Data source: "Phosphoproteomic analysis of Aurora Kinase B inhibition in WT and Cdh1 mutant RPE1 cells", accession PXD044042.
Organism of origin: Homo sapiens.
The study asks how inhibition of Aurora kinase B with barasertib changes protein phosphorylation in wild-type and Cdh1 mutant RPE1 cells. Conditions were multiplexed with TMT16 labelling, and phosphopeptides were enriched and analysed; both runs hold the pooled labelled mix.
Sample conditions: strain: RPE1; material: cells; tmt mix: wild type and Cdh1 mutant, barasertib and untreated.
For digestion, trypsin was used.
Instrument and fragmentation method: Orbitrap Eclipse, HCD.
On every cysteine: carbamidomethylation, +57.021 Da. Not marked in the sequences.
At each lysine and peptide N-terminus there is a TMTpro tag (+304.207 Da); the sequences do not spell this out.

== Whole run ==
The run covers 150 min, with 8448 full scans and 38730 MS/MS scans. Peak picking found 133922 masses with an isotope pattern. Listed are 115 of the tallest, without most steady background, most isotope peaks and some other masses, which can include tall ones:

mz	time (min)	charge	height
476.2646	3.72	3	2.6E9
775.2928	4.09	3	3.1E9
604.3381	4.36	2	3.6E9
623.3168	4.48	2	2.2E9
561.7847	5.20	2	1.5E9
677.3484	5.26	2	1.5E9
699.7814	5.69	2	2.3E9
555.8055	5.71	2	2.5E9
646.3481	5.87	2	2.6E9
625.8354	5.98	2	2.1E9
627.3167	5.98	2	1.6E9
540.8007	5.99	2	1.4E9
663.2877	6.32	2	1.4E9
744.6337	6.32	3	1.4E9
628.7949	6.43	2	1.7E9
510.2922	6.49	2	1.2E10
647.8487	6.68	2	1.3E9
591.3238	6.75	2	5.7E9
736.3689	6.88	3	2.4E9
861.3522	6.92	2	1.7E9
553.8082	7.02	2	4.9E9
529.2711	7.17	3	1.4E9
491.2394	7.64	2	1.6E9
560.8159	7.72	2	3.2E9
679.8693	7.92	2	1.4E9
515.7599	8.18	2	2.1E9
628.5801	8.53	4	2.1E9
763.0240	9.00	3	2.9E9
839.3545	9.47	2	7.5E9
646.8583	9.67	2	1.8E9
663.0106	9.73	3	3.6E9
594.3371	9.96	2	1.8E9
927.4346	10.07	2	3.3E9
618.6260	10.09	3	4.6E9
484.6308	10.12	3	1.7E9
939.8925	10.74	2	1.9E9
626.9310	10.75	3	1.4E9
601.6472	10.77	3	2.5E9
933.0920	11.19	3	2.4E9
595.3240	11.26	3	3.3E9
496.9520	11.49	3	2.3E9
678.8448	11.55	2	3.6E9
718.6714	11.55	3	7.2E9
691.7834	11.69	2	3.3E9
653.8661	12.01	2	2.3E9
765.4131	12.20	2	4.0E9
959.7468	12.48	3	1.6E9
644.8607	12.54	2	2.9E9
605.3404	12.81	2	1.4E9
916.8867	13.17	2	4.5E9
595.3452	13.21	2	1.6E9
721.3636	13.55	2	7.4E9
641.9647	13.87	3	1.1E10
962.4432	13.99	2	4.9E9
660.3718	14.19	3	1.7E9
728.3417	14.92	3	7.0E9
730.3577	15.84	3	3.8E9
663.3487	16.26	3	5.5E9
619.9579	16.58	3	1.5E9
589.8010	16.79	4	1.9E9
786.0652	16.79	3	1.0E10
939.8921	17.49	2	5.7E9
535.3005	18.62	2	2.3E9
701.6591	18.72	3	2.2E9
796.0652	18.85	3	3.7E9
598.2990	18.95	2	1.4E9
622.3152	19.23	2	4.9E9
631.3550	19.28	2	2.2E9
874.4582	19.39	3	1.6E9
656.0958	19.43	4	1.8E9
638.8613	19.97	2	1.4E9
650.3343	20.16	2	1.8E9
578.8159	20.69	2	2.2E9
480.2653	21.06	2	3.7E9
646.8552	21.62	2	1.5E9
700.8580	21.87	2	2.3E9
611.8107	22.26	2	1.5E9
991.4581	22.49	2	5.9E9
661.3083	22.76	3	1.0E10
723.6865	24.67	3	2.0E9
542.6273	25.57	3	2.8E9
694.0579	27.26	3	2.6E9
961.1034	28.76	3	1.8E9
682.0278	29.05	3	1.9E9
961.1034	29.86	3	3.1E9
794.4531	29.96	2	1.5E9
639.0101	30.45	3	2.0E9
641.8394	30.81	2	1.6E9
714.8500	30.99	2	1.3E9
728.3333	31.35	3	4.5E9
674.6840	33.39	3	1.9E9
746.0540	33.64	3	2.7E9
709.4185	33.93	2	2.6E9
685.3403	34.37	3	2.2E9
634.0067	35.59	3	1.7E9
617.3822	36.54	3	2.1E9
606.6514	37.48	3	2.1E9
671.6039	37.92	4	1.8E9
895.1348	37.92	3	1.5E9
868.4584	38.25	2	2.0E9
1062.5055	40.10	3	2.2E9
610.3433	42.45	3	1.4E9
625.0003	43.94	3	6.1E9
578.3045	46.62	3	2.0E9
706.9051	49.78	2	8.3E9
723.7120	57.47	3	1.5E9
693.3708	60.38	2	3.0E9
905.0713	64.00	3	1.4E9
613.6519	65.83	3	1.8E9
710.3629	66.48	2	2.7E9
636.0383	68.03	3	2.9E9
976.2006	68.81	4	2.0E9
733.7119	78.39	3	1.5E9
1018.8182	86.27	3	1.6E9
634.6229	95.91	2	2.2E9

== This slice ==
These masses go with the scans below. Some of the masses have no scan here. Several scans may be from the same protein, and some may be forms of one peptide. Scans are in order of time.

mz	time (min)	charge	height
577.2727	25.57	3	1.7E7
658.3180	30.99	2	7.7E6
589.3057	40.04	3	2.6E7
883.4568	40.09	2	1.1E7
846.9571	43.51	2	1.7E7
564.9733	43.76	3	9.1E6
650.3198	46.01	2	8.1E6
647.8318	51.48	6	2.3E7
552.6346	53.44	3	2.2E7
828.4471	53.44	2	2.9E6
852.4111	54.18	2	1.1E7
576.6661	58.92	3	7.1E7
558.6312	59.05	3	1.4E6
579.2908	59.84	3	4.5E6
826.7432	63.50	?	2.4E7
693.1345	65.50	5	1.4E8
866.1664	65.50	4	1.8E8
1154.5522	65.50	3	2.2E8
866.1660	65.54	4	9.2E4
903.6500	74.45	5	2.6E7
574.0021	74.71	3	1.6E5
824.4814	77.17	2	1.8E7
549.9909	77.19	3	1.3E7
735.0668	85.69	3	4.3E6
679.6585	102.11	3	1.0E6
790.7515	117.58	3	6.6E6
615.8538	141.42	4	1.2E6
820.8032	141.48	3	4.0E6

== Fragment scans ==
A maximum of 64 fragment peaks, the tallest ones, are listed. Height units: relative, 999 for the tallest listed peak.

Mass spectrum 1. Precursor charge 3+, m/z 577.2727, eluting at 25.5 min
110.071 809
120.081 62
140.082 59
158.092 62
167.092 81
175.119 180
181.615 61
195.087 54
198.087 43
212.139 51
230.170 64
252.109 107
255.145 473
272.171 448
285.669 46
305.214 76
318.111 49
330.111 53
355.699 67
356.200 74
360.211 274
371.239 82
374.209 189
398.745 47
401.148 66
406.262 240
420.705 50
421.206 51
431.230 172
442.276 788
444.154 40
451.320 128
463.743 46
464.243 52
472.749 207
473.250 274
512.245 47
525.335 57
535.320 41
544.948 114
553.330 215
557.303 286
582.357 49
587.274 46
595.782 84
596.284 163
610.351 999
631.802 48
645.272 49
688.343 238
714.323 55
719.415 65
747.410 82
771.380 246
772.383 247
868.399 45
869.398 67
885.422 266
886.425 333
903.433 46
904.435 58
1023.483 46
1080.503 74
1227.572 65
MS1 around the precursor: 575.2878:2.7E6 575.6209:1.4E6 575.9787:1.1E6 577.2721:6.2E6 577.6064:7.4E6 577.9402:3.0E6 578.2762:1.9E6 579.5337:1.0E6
Top hit: TFGHNT(ph)MDAVPR
Est. probability: 99%
Fragment matches: 175.119: y1 | 272.171: y2 | 371.239: y3 | 442.276: y4 | 557.303: y5 | 688.343: y6 | 406.262: b1 | 553.330: b2 | 610.351: b3 | 747.410: b4 | 374.209: b4(2+) | 431.230: b5(2+) | 158.092: y1-NH3 | 255.145: y2-NH3 | 771.380: y7-H3PO4 | 885.422: y8-H3PO4 | 535.320: b2-H2O | 472.749: b6-H3PO4(2+) | 595.782: b8-H3PO4(2+) | 525.335: a2 | 582.357: a3 | 719.415: a4 | 167.092: GH-CO internal | 195.087: GH internal | 252.109: HN internal | 318.111: MDA internal | 110.071: immonium H | 120.081: immonium F | 305.214: intact tag | 772.383: y7-H3PO4 M+1

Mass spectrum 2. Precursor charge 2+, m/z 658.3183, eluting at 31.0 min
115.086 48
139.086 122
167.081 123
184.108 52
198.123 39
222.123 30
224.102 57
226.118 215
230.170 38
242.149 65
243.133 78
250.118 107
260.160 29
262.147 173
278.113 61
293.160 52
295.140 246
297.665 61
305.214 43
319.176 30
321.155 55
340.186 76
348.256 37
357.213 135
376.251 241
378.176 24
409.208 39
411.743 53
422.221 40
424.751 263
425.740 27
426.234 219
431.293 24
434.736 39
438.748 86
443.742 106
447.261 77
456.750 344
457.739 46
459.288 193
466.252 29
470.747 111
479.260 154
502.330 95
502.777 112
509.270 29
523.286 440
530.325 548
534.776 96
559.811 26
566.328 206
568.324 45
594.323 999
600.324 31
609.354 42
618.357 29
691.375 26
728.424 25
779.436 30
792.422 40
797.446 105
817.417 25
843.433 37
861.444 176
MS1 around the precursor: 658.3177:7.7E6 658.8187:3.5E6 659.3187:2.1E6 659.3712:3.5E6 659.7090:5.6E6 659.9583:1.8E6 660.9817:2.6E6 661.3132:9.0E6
Top hit: AM(ox)APTS(ph)PQI
Est. probability: 99%
Fragment matches: 260.160: y2 | 357.213: y3 | 376.251: b1 | 523.286: b2 | 594.323: b3 | 691.375: b4 | 792.422: b5 | 242.149: y2-H2O | 243.133: y2-NH3 | 340.186: y3-NH3 | 426.234: y4-H3PO4 | 459.288: b2-CH4SO | 530.325: b3-CH4SO | 728.424: b5-CH4SO | 861.444: b6-H3PO4 | 348.256: a1 | 566.328: a3 | 305.214: intact tag

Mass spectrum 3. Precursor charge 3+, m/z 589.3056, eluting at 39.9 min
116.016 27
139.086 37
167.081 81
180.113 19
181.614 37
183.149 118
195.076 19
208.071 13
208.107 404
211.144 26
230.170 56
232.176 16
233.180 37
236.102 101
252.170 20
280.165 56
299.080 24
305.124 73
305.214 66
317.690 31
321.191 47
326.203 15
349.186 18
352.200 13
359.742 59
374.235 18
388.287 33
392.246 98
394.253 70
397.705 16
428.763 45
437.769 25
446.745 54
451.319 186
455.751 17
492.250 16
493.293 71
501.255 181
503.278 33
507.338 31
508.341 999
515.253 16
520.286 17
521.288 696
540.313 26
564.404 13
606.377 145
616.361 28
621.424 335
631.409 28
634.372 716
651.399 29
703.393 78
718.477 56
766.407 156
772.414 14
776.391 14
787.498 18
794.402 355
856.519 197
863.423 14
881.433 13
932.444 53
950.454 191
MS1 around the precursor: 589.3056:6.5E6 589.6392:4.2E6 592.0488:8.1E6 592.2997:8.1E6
Top hit: SELCSS(ph)PLGK
Est. probability: 99%
Fragment matches: 451.319: y1 | 508.341: y2 | 621.424: y3 | 718.477: y4 | 359.742: y4(2+) | 392.246: b1 | 521.288: b2 | 634.372: b3 | 794.402: b4 | 881.433: b5 | 787.498: y5-H3PO4 | 394.253: y5-H3PO4(2+) | 437.769: y6-H3PO4(2+) | 503.278: b2-H2O | 616.361: b3-H2O | 776.391: b4-H2O | 863.423: b5-H2O | 950.454: b6-H3PO4 | 493.293: a2 | 606.377: a3 | 766.407: a4 | 183.149: PL-CO internal | 211.144: PL internal | 305.214: intact tag

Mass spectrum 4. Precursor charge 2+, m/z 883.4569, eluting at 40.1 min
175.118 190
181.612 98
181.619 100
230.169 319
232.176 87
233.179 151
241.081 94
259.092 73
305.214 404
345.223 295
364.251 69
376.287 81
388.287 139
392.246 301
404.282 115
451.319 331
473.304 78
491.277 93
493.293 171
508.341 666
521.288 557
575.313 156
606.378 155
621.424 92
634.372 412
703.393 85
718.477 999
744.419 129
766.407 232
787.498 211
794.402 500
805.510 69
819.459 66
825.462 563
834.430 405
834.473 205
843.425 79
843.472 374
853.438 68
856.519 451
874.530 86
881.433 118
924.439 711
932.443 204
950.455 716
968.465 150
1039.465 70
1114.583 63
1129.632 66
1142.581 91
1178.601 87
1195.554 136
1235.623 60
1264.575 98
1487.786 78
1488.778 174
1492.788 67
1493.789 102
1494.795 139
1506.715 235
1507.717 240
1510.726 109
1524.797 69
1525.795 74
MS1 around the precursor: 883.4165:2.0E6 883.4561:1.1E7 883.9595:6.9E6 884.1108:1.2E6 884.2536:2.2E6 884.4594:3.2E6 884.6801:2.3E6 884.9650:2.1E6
The same neutral mass as scan 3, in a different charge state and at about the same time. Recurring here: that scan's b2, b3, b4, b5, y1, y2, y3 and y4.
Top hit: SELCSS(ph)PLGK
Est. probability: 95%
Fragment matches: 451.319: y1 | 508.341: y2 | 621.424: y3 | 718.477: y4 | 392.246: b1 | 521.288: b2 | 634.372: b3 | 794.402: b4 | 881.433: b5 | 787.498: y5-H3PO4 | 874.530: y6-H3PO4 | 950.455: b6-H3PO4 | 364.251: a1 | 493.293: a2 | 606.378: a3 | 766.407: a4 | 853.438: a5 | 834.473: prec-H3PO4(2+) | 305.214: intact tag

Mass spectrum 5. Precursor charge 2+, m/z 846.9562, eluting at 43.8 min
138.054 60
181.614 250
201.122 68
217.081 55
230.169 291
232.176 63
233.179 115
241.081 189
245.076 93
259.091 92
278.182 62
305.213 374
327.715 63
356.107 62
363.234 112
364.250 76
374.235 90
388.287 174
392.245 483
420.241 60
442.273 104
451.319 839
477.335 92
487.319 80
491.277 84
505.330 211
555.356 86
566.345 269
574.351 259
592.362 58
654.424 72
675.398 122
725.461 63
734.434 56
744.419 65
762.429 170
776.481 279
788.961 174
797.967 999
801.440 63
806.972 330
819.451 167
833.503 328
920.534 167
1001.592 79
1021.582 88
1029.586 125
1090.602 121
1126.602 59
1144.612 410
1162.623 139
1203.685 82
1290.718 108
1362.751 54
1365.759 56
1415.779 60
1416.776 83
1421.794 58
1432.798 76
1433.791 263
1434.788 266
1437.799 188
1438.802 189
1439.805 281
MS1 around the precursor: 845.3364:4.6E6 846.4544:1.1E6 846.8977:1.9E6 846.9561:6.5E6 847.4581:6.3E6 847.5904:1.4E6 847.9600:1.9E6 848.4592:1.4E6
Top hit: SIS(ph)TSGPLDK
Est. probability: 70%
Other candidates: SIST(ph)SGPLDK (prob. 30%)
Fragment matches, assuming the first: 451.319: y1 | 566.345: y2 | 776.481: y4 | 833.503: y5 | 920.534: y6 | 1021.582: y7 | 392.245: b1 | 505.330: b2 | 1090.602: y8-H3PO4 | 1203.685: y9-H3PO4 | 487.319: b2-H2O | 574.351: b3-H3PO4 | 675.398: b4-H3PO4 | 762.429: b5-H3PO4 | 819.451: b6-H3PO4 | 1029.586: b8-H3PO4 | 1144.612: b9-H3PO4 | 364.250: a1 | 477.335: a2 | 797.967: prec-H3PO4(2+) | 305.213: intact tag

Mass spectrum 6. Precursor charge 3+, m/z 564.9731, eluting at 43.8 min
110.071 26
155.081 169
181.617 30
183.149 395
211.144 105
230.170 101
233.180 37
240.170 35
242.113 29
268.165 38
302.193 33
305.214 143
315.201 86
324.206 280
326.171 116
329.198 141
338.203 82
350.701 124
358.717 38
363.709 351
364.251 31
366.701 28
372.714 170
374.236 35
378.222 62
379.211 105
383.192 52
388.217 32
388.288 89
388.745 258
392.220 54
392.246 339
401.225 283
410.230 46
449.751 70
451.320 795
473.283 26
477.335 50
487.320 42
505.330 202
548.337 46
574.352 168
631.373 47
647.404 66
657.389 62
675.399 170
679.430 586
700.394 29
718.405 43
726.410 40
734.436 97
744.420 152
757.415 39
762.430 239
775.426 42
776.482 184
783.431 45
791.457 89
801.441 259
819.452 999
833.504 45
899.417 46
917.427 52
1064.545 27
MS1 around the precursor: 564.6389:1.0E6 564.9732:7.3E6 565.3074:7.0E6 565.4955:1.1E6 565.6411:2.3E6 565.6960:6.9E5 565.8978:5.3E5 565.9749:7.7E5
Top hit: SIS(ph)TSGPLDK
Est. probability: 90%
Other candidates: SIST(ph)SGPLDK (prob. 5%)
Fragment matches, assuming the first: 451.320: y1 | 679.430: y3 | 776.482: y4 | 388.745: y4(2+) | 833.504: y5 | 392.246: b1 | 505.330: b2 | 917.427: b6 | 548.337: y2-H2O | 487.320: b2-H2O | 574.352: b3-H3PO4 | 675.399: b4-H3PO4 | 762.430: b5-H3PO4 | 819.452: b6-H3PO4 | 899.417: b6-H2O | 364.251: a1 | 477.335: a2 | 155.081: GP internal | 183.149: PL-CO internal | 211.144: PL internal | 242.113: SGP internal | 268.165: GPL internal | 326.171: PLD internal | 383.192: GPLD internal | 305.214: intact tag

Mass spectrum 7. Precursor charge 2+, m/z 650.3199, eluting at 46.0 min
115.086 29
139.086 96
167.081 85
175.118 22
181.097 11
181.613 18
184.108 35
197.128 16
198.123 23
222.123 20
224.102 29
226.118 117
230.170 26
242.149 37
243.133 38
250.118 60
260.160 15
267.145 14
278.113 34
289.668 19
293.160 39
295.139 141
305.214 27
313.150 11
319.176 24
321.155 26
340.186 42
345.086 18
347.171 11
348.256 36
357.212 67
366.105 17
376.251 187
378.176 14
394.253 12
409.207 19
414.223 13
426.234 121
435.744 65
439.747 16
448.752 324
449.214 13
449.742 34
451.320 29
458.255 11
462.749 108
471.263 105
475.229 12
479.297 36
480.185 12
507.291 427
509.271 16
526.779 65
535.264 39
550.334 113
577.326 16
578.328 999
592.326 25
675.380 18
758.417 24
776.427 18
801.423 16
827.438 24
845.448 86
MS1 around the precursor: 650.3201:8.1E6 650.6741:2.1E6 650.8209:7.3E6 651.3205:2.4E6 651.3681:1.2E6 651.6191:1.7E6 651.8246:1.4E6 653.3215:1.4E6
Compared with scan 2, this peptide measures about 16.00 Da lighter. The peaks in common include scan 2's b1, y2 and y3. Shifted by that mass: scan 2's b2 to 507.291, b3 to 578.328, b4 to 675.380, b5 to 776.427.
Top hit: AMAPTS(ph)PQI
Est. probability: 99%
Fragment matches: 260.160: y2 | 357.212: y3 | 376.251: b1 | 507.291: b2 | 578.328: b3 | 675.380: b4 | 776.427: b5 | 242.149: y2-H2O | 243.133: y2-NH3 | 340.186: y3-NH3 | 426.234: y4-H3PO4 | 758.417: b5-H2O | 845.448: b6-H3PO4 | 348.256: a1 | 479.297: a2 | 550.334: a3 | 198.123: PQ-CO internal | 226.118: PQ internal | 366.105: PTS(ph) internal | 305.214: intact tag

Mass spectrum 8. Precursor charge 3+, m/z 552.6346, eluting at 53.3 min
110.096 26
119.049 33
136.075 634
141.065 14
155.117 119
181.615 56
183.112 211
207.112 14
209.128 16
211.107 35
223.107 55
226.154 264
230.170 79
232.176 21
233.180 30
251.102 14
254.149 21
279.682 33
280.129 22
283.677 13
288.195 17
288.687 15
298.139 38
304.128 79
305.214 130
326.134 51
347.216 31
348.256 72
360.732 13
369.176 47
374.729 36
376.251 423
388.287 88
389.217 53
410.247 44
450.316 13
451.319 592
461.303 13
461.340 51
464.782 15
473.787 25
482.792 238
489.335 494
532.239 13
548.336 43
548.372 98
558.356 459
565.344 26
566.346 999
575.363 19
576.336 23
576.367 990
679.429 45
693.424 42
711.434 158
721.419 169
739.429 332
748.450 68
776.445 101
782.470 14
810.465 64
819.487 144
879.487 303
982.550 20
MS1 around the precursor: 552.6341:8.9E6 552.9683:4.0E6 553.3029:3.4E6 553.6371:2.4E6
Top hit: ALSYAS(ph)LDK
Est. probability: 99%
Fragment matches: 451.319: y1 | 566.346: y2 | 283.677: y2(2+) | 679.429: y3 | 376.251: b1 | 489.335: b2 | 576.367: b3 | 739.429: b4 | 810.465: b5 | 548.336: y2-H2O | 748.450: y4-H3PO4 | 374.729: y4-H3PO4(2+) | 819.487: y5-H3PO4 | 410.247: y5-H3PO4(2+) | 982.550: y6-H3PO4 | 558.356: b3-H2O | 721.419: b4-H2O | 879.487: b6-H3PO4 | 348.256: a1 | 461.340: a2 | 548.372: a3 | 711.434: a4 | 782.470: a5 | 223.107: SY-CO internal | 251.102: SY internal | 136.075: immonium Y | 305.214: intact tag

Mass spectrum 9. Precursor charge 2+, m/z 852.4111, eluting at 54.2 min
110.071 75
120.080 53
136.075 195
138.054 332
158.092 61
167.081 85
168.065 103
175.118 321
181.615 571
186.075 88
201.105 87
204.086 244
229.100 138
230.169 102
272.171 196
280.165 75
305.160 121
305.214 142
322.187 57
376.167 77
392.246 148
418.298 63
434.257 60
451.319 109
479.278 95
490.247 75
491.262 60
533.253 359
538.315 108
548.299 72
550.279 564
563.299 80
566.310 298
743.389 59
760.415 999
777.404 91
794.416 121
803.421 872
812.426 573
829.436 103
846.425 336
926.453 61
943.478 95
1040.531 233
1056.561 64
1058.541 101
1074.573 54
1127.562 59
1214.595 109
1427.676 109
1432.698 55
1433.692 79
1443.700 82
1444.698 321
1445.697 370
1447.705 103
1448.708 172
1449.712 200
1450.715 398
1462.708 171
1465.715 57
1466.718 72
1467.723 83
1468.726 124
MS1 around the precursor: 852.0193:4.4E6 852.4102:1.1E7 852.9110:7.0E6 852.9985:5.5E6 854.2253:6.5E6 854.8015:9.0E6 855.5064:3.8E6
Top hit: SSSPNS(ph)PLPMFR
Est. probability: 99%
Fragment matches: 175.118: y1 | 322.187: y2 | 550.279: y4 | 760.415: y6 | 392.246: b1 | 479.278: b2 | 566.310: b3 | 777.404: b5 | 158.092: y1-NH3 | 305.160: y2-NH3 | 533.253: y4-NH3 | 743.389: y6-NH3 | 829.436: y7-H3PO4 | 1040.531: y9-H3PO4 | 1127.562: y10-H3PO4 | 1214.595: y11-H3PO4 | 548.299: b3-H2O | 846.425: b6-H3PO4 | 943.478: b7-H3PO4 | 1056.561: b8-H3PO4 | 538.315: a3 | 803.421: prec-H3PO4(2+) | 201.105: PM-CO internal | 229.100: PM internal | 376.167: PMF internal | 120.080: immonium F | 305.214: intact tag

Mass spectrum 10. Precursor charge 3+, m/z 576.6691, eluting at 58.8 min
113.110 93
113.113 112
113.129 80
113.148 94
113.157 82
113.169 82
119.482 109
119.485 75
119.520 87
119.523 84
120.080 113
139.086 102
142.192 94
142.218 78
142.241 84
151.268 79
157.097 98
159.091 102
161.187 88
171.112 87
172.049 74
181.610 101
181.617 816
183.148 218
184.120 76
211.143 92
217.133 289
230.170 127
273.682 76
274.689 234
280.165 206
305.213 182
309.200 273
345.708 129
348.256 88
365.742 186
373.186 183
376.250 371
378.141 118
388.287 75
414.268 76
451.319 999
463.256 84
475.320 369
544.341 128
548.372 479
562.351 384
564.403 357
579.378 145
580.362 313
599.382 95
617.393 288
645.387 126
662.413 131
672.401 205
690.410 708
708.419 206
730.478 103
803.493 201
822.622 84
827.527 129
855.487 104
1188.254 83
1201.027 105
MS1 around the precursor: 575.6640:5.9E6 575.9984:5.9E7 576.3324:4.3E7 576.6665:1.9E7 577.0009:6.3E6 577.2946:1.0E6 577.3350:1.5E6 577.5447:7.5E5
Top hit: AVSQLPLS(ph)PK
Est. probability: 99%
Fragment matches: 451.319: y1 | 548.372: y2 | 274.689: y2(2+) | 463.256: y5(2+) | 376.250: b1 | 475.320: b2 | 562.351: b3 | 690.410: b4 | 803.493: b5 | 617.393: y3-H3PO4 | 309.200: y3-H3PO4(2+) | 730.478: y4-H3PO4 | 365.742: y4-H3PO4(2+) | 827.527: y5-H3PO4 | 414.268: y5-H3PO4(2+) | 544.341: b3-H2O | 672.401: b4-H2O | 348.256: a1 | 662.413: a4 | 183.148: LP-CO internal | 211.143: LP internal | 378.141: PLS(ph) internal | 305.213: intact tag

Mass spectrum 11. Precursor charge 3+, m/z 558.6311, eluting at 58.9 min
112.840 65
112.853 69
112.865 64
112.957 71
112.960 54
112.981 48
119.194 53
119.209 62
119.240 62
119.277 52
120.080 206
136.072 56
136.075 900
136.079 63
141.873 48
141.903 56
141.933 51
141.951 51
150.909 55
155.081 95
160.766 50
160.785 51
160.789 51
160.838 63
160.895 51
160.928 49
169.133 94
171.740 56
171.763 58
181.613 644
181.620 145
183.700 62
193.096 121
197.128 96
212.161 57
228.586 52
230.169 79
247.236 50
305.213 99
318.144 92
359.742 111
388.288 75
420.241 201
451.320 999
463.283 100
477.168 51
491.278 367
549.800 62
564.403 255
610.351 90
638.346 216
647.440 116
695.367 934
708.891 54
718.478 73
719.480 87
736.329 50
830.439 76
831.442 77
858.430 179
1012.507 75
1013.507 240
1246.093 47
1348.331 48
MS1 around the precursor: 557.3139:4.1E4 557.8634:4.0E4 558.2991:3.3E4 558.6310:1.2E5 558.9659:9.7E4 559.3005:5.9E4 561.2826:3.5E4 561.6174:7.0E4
Top hit: DAFGYAT(ph)LK
Est. probability: 99%
Fragment matches: 451.320: y1 | 564.403: y2 | 420.241: b1 | 491.278: b2 | 638.346: b3 | 695.367: b4 | 858.430: b5 | 647.440: y3-H3PO4 | 718.478: y4-H3PO4 | 359.742: y4-H3PO4(2+) | 1012.507: b7-H3PO4 | 463.283: a2 | 610.351: a3 | 830.439: a5 | 120.080: immonium F | 136.075: immonium Y | 305.213: intact tag | 831.442: a5 M+1

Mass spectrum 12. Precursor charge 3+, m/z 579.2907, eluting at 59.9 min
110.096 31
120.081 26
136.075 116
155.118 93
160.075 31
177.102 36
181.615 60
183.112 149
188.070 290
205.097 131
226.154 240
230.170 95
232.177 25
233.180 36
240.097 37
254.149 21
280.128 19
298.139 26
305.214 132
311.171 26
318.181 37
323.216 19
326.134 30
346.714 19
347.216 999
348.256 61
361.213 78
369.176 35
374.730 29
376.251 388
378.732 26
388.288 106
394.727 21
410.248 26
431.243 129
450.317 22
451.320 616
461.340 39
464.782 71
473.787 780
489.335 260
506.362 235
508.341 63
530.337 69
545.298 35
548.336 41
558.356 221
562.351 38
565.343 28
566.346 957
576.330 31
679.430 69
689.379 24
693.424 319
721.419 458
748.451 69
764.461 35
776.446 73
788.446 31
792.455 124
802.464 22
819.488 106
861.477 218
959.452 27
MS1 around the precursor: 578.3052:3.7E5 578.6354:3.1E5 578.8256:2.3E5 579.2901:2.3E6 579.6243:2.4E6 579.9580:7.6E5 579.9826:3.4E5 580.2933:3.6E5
Compared with scan 8, the neutral mass is about 79.97 Da heavier. Recurring here: that scan's b1, b2, y1, y2 and y3.
Top hit: ALS(ph)YAS(ph)LDK
Est. probability: 99%
Fragment matches: 451.320: y1 | 566.346: y2 | 679.430: y3 | 376.251: b1 | 489.335: b2 | 548.336: y2-H2O | 748.451: y4-H3PO4 | 374.730: y4-H3PO4(2+) | 819.488: y5-H3PO4 | 410.248: y5-H3PO4(2+) | 558.356: b3-H3PO4 | 721.419: b4-H3PO4 | 792.455: b5-H3PO4 | 959.452: b6-H3PO4 | 348.256: a1 | 461.340: a2 | 136.075: immonium Y | 305.214: intact tag

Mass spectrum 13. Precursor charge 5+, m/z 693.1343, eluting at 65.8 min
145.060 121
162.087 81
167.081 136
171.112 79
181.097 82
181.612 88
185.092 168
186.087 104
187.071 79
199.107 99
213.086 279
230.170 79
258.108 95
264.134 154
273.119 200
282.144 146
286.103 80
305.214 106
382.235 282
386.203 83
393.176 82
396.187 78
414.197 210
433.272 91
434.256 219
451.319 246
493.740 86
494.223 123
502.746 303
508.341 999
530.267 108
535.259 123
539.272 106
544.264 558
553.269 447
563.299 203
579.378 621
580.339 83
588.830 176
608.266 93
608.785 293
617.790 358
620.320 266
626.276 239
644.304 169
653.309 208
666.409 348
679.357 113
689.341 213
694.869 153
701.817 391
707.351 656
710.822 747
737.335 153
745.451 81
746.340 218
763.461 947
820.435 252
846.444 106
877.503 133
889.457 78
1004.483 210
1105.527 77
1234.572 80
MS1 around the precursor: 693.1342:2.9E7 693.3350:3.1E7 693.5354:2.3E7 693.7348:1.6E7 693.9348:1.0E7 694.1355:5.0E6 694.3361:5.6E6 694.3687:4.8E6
Top hit: EEGSLS(ph)DTEADAVSGQLPDPTTNPSAGK
Est. probability: 95%
Fragment matches: 451.319: y1 | 508.341: y2 | 579.378: y3 | 666.409: y4 | 763.461: y5 | 382.235: y5(2+) | 877.503: y6 | 588.830: y9(2+) | 694.869: y11(2+) | 434.256: b1 | 563.299: b2 | 620.320: b3 | 707.351: b4 | 820.435: b5 | 745.451: y5-H2O | 689.341: b4-H2O | 889.457: b6-H3PO4 | 1004.483: b7-H3PO4 | 1105.527: b8-H3PO4 | 1234.572: b9-H3PO4 | 679.357: a4 | 145.060: GS internal | 167.081: PS-H2O internal | 171.112: AV internal | 181.097: PT-H2O internal | 185.092: PS internal | 186.087: GQ internal | 187.071: EG internal | 199.107: PT internal | 213.086: PD internal | 258.108: ADA internal | 273.119: SGQ internal | 386.203: SGQL internal | 414.197: PTTN internal | 626.276: PDPTTN internal | 305.214: intact tag

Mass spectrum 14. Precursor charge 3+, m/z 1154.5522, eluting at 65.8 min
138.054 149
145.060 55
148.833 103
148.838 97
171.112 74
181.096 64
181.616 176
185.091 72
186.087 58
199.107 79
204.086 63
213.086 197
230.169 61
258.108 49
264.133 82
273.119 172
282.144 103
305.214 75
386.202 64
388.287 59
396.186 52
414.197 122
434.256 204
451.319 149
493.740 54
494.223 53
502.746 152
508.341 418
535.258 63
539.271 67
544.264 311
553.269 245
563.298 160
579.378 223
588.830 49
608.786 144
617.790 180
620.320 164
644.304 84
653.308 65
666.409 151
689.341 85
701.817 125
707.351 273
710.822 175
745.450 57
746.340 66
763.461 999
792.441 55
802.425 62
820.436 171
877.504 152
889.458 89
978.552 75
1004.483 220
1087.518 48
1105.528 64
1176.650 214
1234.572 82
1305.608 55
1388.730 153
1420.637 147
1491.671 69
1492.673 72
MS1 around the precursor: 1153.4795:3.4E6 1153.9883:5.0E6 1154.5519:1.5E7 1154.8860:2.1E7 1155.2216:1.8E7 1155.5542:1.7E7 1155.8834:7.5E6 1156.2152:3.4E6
Same neutral mass as scan 13, in a different charge state and at about the same time. Recurring here: scan 13's b5, y1, y2, y3, y4, y5, y6 and y9(2+).
Top hit: EEGSLS(ph)DTEADAVSGQLPDPTTNPSAGK
Est. probability: 90%
Other candidates: EEGSLSDT(ph)EADAVSGQLPDPTTNPSAGK (prob. 5%)
Fragment matches, assuming the first: 451.319: y1 | 508.341: y2 | 579.378: y3 | 666.409: y4 | 763.461: y5 | 877.504: y6 | 978.552: y7 | 1176.650: y9 | 588.830: y9(2+) | 1388.730: y11 | 434.256: b1 | 563.298: b2 | 620.320: b3 | 707.351: b4 | 820.436: b5 | 745.450: y5-H2O | 689.341: b4-H2O | 802.425: b5-H2O | 889.458: b6-H3PO4 | 1004.483: b7-H3PO4 | 1105.528: b8-H3PO4 | 1234.572: b9-H3PO4 | 1305.608: b10-H3PO4 | 1420.637: b11-H3PO4 | 1491.671: b12-H3PO4 | 792.441: a5 | 145.060: GS internal | 171.112: AV internal | 181.096: PT-H2O internal | 185.091: PS internal | 186.087: GQ internal | 199.107: PT internal | 213.086: PD internal | 258.108: ADA internal | 273.119: SGQ internal | 386.202: SGQL internal | 414.197: PTTN internal | 305.214: intact tag | 1492.673: b12-H3PO4 M+1

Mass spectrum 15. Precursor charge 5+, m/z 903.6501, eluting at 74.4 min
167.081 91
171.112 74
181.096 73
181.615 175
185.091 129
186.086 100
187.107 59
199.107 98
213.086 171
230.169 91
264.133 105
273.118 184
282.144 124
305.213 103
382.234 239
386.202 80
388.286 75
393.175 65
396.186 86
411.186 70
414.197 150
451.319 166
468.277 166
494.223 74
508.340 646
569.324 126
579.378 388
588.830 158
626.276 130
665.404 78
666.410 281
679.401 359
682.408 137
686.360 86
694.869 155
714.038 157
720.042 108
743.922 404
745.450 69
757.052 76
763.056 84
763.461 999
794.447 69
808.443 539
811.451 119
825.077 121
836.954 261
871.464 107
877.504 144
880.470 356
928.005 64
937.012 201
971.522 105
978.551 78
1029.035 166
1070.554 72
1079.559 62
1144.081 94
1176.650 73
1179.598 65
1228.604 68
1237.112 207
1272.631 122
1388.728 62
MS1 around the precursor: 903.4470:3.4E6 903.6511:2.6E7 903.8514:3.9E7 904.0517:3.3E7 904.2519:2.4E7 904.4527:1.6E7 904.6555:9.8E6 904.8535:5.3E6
Relative to scan 13, the neutral mass is about 1052.58 Da heavier. Shared peaks include that scan's y2, y3, y4, y5, y5(2+), y6, y9(2+) and y11(2+).
Top hit: YTLENKEEGS(ph)LSDTEADAVSGQLPDPTTNPSAGK
Est. probability: 95%
Other candidates: YTLENKEEGSLS(ph)DTEADAVSGQLPDPTTNPSAGK (prob. 5%)
Fragment matches, assuming the first: 451.319: y1 | 508.340: y2 | 579.378: y3 | 666.410: y4 | 763.461: y5 | 382.234: y5(2+) | 877.504: y6 | 978.551: y7 | 1176.650: y9 | 588.830: y9(2+) | 1388.728: y11 | 694.869: y11(2+) | 468.277: b1 | 569.324: b2 | 682.408: b3 | 811.451: b4 | 679.401: b6(2+) | 743.922: b7(2+) | 808.443: b8(2+) | 836.954: b9(2+) | 745.450: y5-H2O | 686.360: y11-NH3(2+) | 871.464: b10-H3PO4(2+) | 928.005: b11-H3PO4(2+) | 971.522: b12-H3PO4(2+) | 1029.035: b13-H3PO4(2+) | 1079.559: b14-H3PO4(2+) | 1144.081: b15-H3PO4(2+) | 1179.598: b16-H3PO4(2+) | 1237.112: b17-H3PO4(2+) | 1272.631: b18-H3PO4(2+) | 167.081: PS-H2O internal | 171.112: AV internal | 181.096: PT-H2O internal | 185.091: PS internal | 186.086: GQ internal | 187.107: VS internal | 199.107: PT internal | 213.086: PD internal | 273.118: SGQ internal | 386.202: SGQL internal | 411.186: PDPT internal | 414.197: PTTN internal | 626.276: PDPTTN internal | 305.213: intact tag

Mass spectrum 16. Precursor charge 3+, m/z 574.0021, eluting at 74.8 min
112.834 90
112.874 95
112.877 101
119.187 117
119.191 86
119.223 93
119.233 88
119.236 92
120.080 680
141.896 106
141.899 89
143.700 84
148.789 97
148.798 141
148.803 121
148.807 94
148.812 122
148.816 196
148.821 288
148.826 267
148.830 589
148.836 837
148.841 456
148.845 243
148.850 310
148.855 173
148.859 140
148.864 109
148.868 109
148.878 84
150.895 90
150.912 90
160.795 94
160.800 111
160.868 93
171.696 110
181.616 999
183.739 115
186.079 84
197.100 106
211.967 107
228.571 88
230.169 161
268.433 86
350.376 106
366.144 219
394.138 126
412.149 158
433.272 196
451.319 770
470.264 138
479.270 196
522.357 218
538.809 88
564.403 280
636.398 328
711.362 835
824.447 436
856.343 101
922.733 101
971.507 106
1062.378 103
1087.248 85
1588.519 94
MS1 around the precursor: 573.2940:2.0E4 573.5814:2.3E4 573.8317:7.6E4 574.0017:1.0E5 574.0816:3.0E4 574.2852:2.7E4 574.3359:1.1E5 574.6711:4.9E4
Top hit: GAYDIFLNAK
Est. probability: 99%
Fragment matches: 451.319: y1 | 522.357: y2 | 636.398: y3 | 433.272: b2 | 711.362: b4 | 824.447: b5 | 971.507: b6 | 120.080: immonium F

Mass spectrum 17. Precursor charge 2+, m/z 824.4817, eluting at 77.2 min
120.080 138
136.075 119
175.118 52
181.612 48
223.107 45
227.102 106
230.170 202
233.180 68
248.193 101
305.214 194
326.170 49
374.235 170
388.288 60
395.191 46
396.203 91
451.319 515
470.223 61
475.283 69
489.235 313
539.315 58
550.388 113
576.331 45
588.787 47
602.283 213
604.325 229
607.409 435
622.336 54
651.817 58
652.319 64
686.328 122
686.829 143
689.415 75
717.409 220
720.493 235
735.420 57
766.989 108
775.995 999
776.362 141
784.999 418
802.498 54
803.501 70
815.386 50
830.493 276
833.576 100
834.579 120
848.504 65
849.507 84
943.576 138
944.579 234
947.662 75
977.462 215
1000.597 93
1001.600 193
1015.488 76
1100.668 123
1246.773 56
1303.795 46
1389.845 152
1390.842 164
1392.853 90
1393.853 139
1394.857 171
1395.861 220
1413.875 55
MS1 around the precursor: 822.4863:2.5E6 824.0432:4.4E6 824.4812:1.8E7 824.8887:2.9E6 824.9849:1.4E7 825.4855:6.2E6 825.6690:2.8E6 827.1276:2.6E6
Top hit: S(ph)TELLLGVK
Est. probability: 90%
Other candidates: ST(ph)ELLLGVK (prob. 5%)
Fragment matches, assuming the first: 451.319: y1 | 550.388: y2 | 607.409: y3 | 720.493: y4 | 833.576: y5 | 815.386: b4 | 475.283: b2-H3PO4 | 604.325: b3-H3PO4 | 717.409: b4-H3PO4 | 830.493: b5-H3PO4 | 943.576: b6-H3PO4 | 1000.597: b7-H3PO4 | 305.214: intact tag

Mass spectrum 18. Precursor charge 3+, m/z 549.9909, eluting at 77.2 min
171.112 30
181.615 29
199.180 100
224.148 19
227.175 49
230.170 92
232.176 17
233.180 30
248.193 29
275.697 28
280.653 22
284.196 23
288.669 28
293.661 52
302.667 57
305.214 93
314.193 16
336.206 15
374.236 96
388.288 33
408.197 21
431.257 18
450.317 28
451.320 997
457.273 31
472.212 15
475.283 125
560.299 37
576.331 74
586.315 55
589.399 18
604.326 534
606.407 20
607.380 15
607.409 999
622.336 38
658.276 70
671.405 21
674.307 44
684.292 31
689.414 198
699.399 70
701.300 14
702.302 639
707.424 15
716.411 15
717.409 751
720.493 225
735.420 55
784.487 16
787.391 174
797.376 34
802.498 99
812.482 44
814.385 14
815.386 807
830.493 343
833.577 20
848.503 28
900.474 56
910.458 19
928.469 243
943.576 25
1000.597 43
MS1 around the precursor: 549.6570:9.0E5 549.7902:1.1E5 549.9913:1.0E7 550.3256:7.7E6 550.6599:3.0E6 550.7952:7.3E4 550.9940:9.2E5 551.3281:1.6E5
The same neutral mass as scan 17, in a different charge state and at about the same time. Recurring here: scan 17's b4, y1, y3, y4 and y5.
Top hit: S(ph)TELLLGVK
Est. probability: 95%
Fragment matches: 451.320: y1 | 275.697: y2(2+) | 607.409: y3 | 720.493: y4 | 833.577: y5 | 472.212: b1 | 702.302: b3 | 815.386: b4 | 928.469: b5 | 589.399: y3-H2O | 475.283: b2-H3PO4 | 604.326: b3-H3PO4 | 684.292: b3-H2O | 717.409: b4-H3PO4 | 797.376: b4-H2O | 830.493: b5-H3PO4 | 910.458: b5-H2O | 943.576: b6-H3PO4 | 1000.597: b7-H3PO4 | 674.307: a3 | 787.391: a4 | 900.474: a5 | 171.112: LG internal | 199.180: LL-CO internal | 227.175: LL internal | 284.196: LLG internal | 305.214: intact tag

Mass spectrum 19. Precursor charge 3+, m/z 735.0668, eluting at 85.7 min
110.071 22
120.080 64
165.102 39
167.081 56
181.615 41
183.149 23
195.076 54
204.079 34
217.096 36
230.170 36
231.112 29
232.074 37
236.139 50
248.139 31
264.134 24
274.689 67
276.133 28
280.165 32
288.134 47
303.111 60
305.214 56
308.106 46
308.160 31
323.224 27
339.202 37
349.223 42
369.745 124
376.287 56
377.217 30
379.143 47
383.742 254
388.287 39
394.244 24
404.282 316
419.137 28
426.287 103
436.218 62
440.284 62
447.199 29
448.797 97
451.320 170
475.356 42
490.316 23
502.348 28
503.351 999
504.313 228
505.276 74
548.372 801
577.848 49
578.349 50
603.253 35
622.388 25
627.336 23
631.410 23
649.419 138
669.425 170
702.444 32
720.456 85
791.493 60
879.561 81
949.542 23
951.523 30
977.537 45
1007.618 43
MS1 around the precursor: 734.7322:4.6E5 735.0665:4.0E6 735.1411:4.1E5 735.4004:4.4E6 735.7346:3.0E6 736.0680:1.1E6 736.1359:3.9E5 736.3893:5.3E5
Top hit: VVPS(ph)PLQFCAATPK
Est. probability: 99%
Fragment matches: 451.320: y1 | 548.372: y2 | 274.689: y2(2+) | 649.419: y3 | 720.456: y4 | 791.493: y5 | 951.523: y6 | 404.282: b1 | 503.351: b2 | 977.537: b6 | 631.410: y3-H2O | 702.444: y4-H2O | 669.425: b4-H3PO4 | 879.561: b6-H3PO4 | 1007.618: b7-H3PO4 | 376.287: a1 | 475.356: a2 | 949.542: a6 | 204.079: CA-CO internal | 232.074: CA internal | 248.139: QF-CO internal | 276.133: QF internal | 303.111: CAA internal | 308.106: FC internal | 339.202: PLQ internal | 379.143: FCA internal | 603.253: PS(ph)PLQ internal | 120.080: immonium F | 305.214: intact tag

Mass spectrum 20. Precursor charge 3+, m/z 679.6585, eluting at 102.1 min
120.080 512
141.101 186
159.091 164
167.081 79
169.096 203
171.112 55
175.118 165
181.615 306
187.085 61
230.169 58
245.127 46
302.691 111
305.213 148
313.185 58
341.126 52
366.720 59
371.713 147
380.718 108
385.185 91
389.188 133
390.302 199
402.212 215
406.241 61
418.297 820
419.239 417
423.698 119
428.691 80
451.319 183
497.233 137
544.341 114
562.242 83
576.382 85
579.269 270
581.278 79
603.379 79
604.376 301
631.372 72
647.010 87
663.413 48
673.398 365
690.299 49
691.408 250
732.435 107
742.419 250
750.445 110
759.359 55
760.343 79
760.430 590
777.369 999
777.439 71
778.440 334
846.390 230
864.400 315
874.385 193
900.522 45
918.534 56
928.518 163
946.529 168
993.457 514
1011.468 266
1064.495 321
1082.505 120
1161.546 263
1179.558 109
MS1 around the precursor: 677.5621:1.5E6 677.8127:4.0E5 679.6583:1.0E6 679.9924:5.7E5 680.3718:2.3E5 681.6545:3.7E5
Top hit: LWSSPAFS(ph)PTCPFR
Est. probability: 75%
Other candidates: LWSS(ph)PAFSPTCPFR (prob. 25%)
Fragment matches, assuming the first: 175.118: y1 | 419.239: y3 | 579.269: y4 | 777.369: y6 | 389.188: y6(2+) | 418.297: b1 | 604.376: b2 | 691.408: b3 | 778.440: b4 | 946.529: b6 | 402.212: y3-NH3 | 562.242: y4-NH3 | 759.359: y6-H2O | 760.343: y6-NH3 | 846.390: y7-H3PO4 | 423.698: y7-H3PO4(2+) | 993.457: y8-H3PO4 | 497.233: y8-H3PO4(2+) | 1064.495: y9-H3PO4 | 1161.546: y10-H3PO4 | 581.278: y10-H3PO4(2+) | 673.398: b3-H2O | 760.430: b4-H2O | 928.518: b6-H2O | 390.302: a1 | 576.382: a2 | 663.413: a3 | 750.445: a4 | 918.534: a6 | 141.101: PA-CO internal | 169.096: PA internal | 245.127: PF internal | 120.080: immonium F | 159.091: immonium W | 305.213: intact tag

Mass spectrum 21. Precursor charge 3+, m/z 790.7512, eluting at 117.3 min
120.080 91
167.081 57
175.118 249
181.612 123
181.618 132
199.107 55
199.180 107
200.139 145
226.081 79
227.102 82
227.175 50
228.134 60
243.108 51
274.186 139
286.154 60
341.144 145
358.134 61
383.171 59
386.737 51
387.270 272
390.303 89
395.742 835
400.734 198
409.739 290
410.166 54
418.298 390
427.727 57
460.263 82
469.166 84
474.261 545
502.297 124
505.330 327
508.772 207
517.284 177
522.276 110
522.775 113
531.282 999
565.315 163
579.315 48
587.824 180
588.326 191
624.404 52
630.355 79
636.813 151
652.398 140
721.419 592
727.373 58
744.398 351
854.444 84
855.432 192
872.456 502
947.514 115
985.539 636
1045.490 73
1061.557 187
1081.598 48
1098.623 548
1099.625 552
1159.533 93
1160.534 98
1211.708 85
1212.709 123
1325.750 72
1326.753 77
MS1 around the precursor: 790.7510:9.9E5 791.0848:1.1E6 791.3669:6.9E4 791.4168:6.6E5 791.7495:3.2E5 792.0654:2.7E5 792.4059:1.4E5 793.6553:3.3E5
Top hit: LSFS(ph)PENILIQNQDIVR
Est. probability: 99%
Fragment matches: 175.118: y1 | 274.186: y2 | 387.270: y3 | 502.297: y4 | 630.355: y5 | 744.398: y6 | 872.456: y7 | 985.539: y8 | 1098.623: y9 | 1211.708: y10 | 1325.750: y11 | 418.298: b1 | 505.330: b2 | 652.398: b3 | 1045.490: b6 | 1159.533: b7 | 727.373: y6-NH3 | 854.444: y7-H2O | 855.432: y7-NH3 | 427.727: y7-H2O(2+) | 1081.598: y9-NH3 | 721.419: b4-H3PO4 | 947.514: b6-H3PO4 | 1061.557: b7-H3PO4 | 390.303: a1 | 624.404: a3 | 199.107: PE-CO internal | 199.180: IL-CO internal | 200.139: NI-CO internal | 227.102: PE internal | 227.175: IL internal | 228.134: NI internal | 243.108: QN internal | 341.144: PEN internal | 358.134: NQD internal | 120.080: immonium F | 1099.625: y9 M+1 | 1160.534: b7 M+1 | 1212.709: y10 M+1 | 1326.753: y11 M+1

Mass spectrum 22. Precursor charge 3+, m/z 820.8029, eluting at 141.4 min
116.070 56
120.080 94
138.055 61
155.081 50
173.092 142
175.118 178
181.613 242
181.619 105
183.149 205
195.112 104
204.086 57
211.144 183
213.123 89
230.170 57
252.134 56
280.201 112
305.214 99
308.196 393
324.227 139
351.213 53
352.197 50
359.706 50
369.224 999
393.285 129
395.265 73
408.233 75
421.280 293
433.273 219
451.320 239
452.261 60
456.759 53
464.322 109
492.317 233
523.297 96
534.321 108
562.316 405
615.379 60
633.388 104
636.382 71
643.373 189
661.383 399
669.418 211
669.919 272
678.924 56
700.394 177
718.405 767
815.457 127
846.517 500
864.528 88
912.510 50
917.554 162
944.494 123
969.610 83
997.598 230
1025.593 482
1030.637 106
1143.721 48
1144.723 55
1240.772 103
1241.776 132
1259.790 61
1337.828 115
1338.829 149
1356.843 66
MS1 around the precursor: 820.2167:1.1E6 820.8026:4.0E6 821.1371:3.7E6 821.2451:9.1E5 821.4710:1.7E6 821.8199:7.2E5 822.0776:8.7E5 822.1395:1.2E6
Top hit: QEVGPPLPPLLAPLIAT(ph)PPR
Est. probability: 99%
Fragment matches: 175.118: y1 | 369.224: y3 | 944.494: y8 | 433.273: b1 | 562.316: b2 | 661.383: b3 | 718.405: b4 | 815.457: b5 | 912.510: b6 | 1025.593: b7 | 351.213: y3-H2O | 352.197: y3-NH3 | 452.261: y4-H3PO4 | 523.297: y5-H3PO4 | 636.382: y6-H3PO4 | 846.517: y8-H3PO4 | 917.554: y9-H3PO4 | 1030.637: y10-H3PO4 | 1143.721: y11-H3PO4 | 1240.772: y12-H3PO4 | 1337.828: y13-H3PO4 | 669.418: y13-H3PO4(2+) | 643.373: b3-H2O | 700.394: b4-H2O | 534.321: a2 | 633.388: a3 | 997.598: a7 | 155.081: GP internal | 183.149: PL-CO internal | 195.112: PP internal | 211.144: PL internal | 252.134: GPP internal | 308.196: PPL internal | 324.227: PLL internal | 395.265: PLLA internal | 421.280: LPPL internal | 492.317: PPLLA internal | 305.214: intact tag | 669.919: y13-H3PO4(2+) M+1 | 1144.723: y11-H3PO4 M+1 | 1241.776: y12-H3PO4 M+1 | 1338.829: y13-H3PO4 M+1

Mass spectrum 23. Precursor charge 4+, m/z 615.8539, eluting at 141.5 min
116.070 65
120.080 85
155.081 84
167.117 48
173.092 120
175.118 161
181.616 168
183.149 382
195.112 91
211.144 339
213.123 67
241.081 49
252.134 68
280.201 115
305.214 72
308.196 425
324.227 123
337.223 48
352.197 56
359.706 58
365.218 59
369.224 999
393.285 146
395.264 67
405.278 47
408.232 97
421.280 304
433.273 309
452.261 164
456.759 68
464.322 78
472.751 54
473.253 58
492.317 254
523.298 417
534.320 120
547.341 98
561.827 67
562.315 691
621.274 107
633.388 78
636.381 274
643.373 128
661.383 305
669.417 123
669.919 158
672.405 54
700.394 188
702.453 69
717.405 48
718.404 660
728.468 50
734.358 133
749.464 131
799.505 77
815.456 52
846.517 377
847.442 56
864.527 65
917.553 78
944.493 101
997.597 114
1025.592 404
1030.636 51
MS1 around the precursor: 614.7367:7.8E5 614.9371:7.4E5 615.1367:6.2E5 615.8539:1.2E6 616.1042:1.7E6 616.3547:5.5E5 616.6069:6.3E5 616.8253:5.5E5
Same neutral mass as scan 22, in a different charge state and at about the same time. Recurring here: that scan's b2, b3, b4, b5, b7, y1, y3 and y8.
Top hit: QEVGPPLPPLLAPLIAT(ph)PPR
Est. probability: 99%
Fragment matches: 175.118: y1 | 369.224: y3 | 621.274: y5 | 734.358: y6 | 847.442: y7 | 944.493: y8 | 472.751: y8(2+) | 433.273: b1 | 562.315: b2 | 661.383: b3 | 718.404: b4 | 815.456: b5 | 1025.592: b7 | 352.197: y3-NH3 | 452.261: y4-H3PO4 | 523.298: y5-H3PO4 | 636.381: y6-H3PO4 | 749.464: y7-H3PO4 | 846.517: y8-H3PO4 | 917.553: y9-H3PO4 | 1030.636: y10-H3PO4 | 669.417: y13-H3PO4(2+) | 643.373: b3-H2O | 700.394: b4-H2O | 405.278: a1 | 534.320: a2 | 633.388: a3 | 997.597: a7 | 155.081: GP internal | 167.117: PP-CO internal | 183.149: PL-CO internal | 195.112: PP internal | 211.144: PL internal | 252.134: GPP internal | 308.196: PPL internal | 324.227: PLL internal | 365.218: GPPL internal | 395.264: PLLA internal | 421.280: LPPL internal | 492.317: PPLLA internal | 305.214: intact tag | 473.253: y8(2+) M+1 | 669.919: y13-H3PO4(2+) M+1

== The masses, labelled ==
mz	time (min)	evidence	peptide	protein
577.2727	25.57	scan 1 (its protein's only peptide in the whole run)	TFGHNT(ph)MDAVPR	SLC12A2 (rests on one peptide)
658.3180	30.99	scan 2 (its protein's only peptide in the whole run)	AM(ox)APTS(ph)PQI	MRPL9 (rests on one peptide)
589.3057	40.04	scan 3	SELCSS(ph)PLGK	ICE1
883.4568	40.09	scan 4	SELCSS(ph)PLGK	ICE1
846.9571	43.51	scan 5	SIS(ph)TSGPLDK (site uncertain)	DENND4A
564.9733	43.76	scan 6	SIS(ph)TSGPLDK (site uncertain)	DENND4A
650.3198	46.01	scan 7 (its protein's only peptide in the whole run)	AMAPTS(ph)PQI	MRPL9 (rests on one peptide)
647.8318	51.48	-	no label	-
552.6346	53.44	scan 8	ALSYAS(ph)LDK	RICTOR
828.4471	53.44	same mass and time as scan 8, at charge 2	ALSYAS(ph)LDK	RICTOR
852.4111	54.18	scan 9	SSSPNS(ph)PLPMFR	DENND4A
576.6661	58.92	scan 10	AVSQLPLS(ph)PK	ICE1
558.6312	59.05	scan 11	DAFGYAT(ph)LK	RICTOR
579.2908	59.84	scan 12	ALS(ph)YAS(ph)LDK	RICTOR
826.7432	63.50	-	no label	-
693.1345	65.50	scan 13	EEGSLS(ph)DTEADAVSGQLPDPTTNPSAGK	LRRC47
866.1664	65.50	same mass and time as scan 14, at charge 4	EEGSLS(ph)DTEADAVSGQLPDPTTNPSAGK (site uncertain)	LRRC47
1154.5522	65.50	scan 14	EEGSLS(ph)DTEADAVSGQLPDPTTNPSAGK (site uncertain)	LRRC47
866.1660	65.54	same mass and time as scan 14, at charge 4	EEGSLS(ph)DTEADAVSGQLPDPTTNPSAGK (site uncertain)	LRRC47
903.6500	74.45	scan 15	YTLENKEEGS(ph)LSDTEADAVSGQLPDPTTNPSAGK (site uncertain)	LRRC47
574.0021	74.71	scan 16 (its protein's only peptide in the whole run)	GAYDIFLNAK	LRPPRC (rests on one peptide)
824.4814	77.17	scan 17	S(ph)TELLLGVK (site uncertain)	RICTOR
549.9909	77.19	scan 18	S(ph)TELLLGVK	RICTOR
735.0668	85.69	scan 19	VVPS(ph)PLQFCAATPK	ICE1
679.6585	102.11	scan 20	LWSSPAFS(ph)PTCPFR (site uncertain)	DENND4A
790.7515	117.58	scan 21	LSFS(ph)PENILIQNQDIVR	ICE1
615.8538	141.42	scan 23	QEVGPPLPPLLAPLIAT(ph)PPR	ICE1
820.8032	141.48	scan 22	QEVGPPLPPLLAPLIAT(ph)PPR	ICE1

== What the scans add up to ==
- Scans 3, 4, 10, 19, 21, 22 and 23: 5 peptides of Little elongation complex subunit 1 (ICE1, Q9Y2F5). These scans cover residues 528-537, 957-973, 1626-1645, 1709-1722 and 1896-1905 of its 2266 residues.
- Scans 5, 6, 9 and 20: 3 peptides of C-myc promoter-binding protein (DENND4A, Q7Z401). These scans cover residues 726-737, 1279-1292 and 1587-1596 of its 1863 residues.
- Scans 8, 11, 12, 17 and 18: 3 peptides of Rapamycin-insensitive companion of mTOR (RICTOR, Q6R327). These scans cover residues 1326-1334, 1383-1391 and 1591-1599 of its 1708 residues.
- Scans 13, 14 and 15: 2 peptides of Leucine-rich repeat-containing protein 47 (LRRC47, Q8N1G4). These scans cover residues 509-542 of its 583 residues.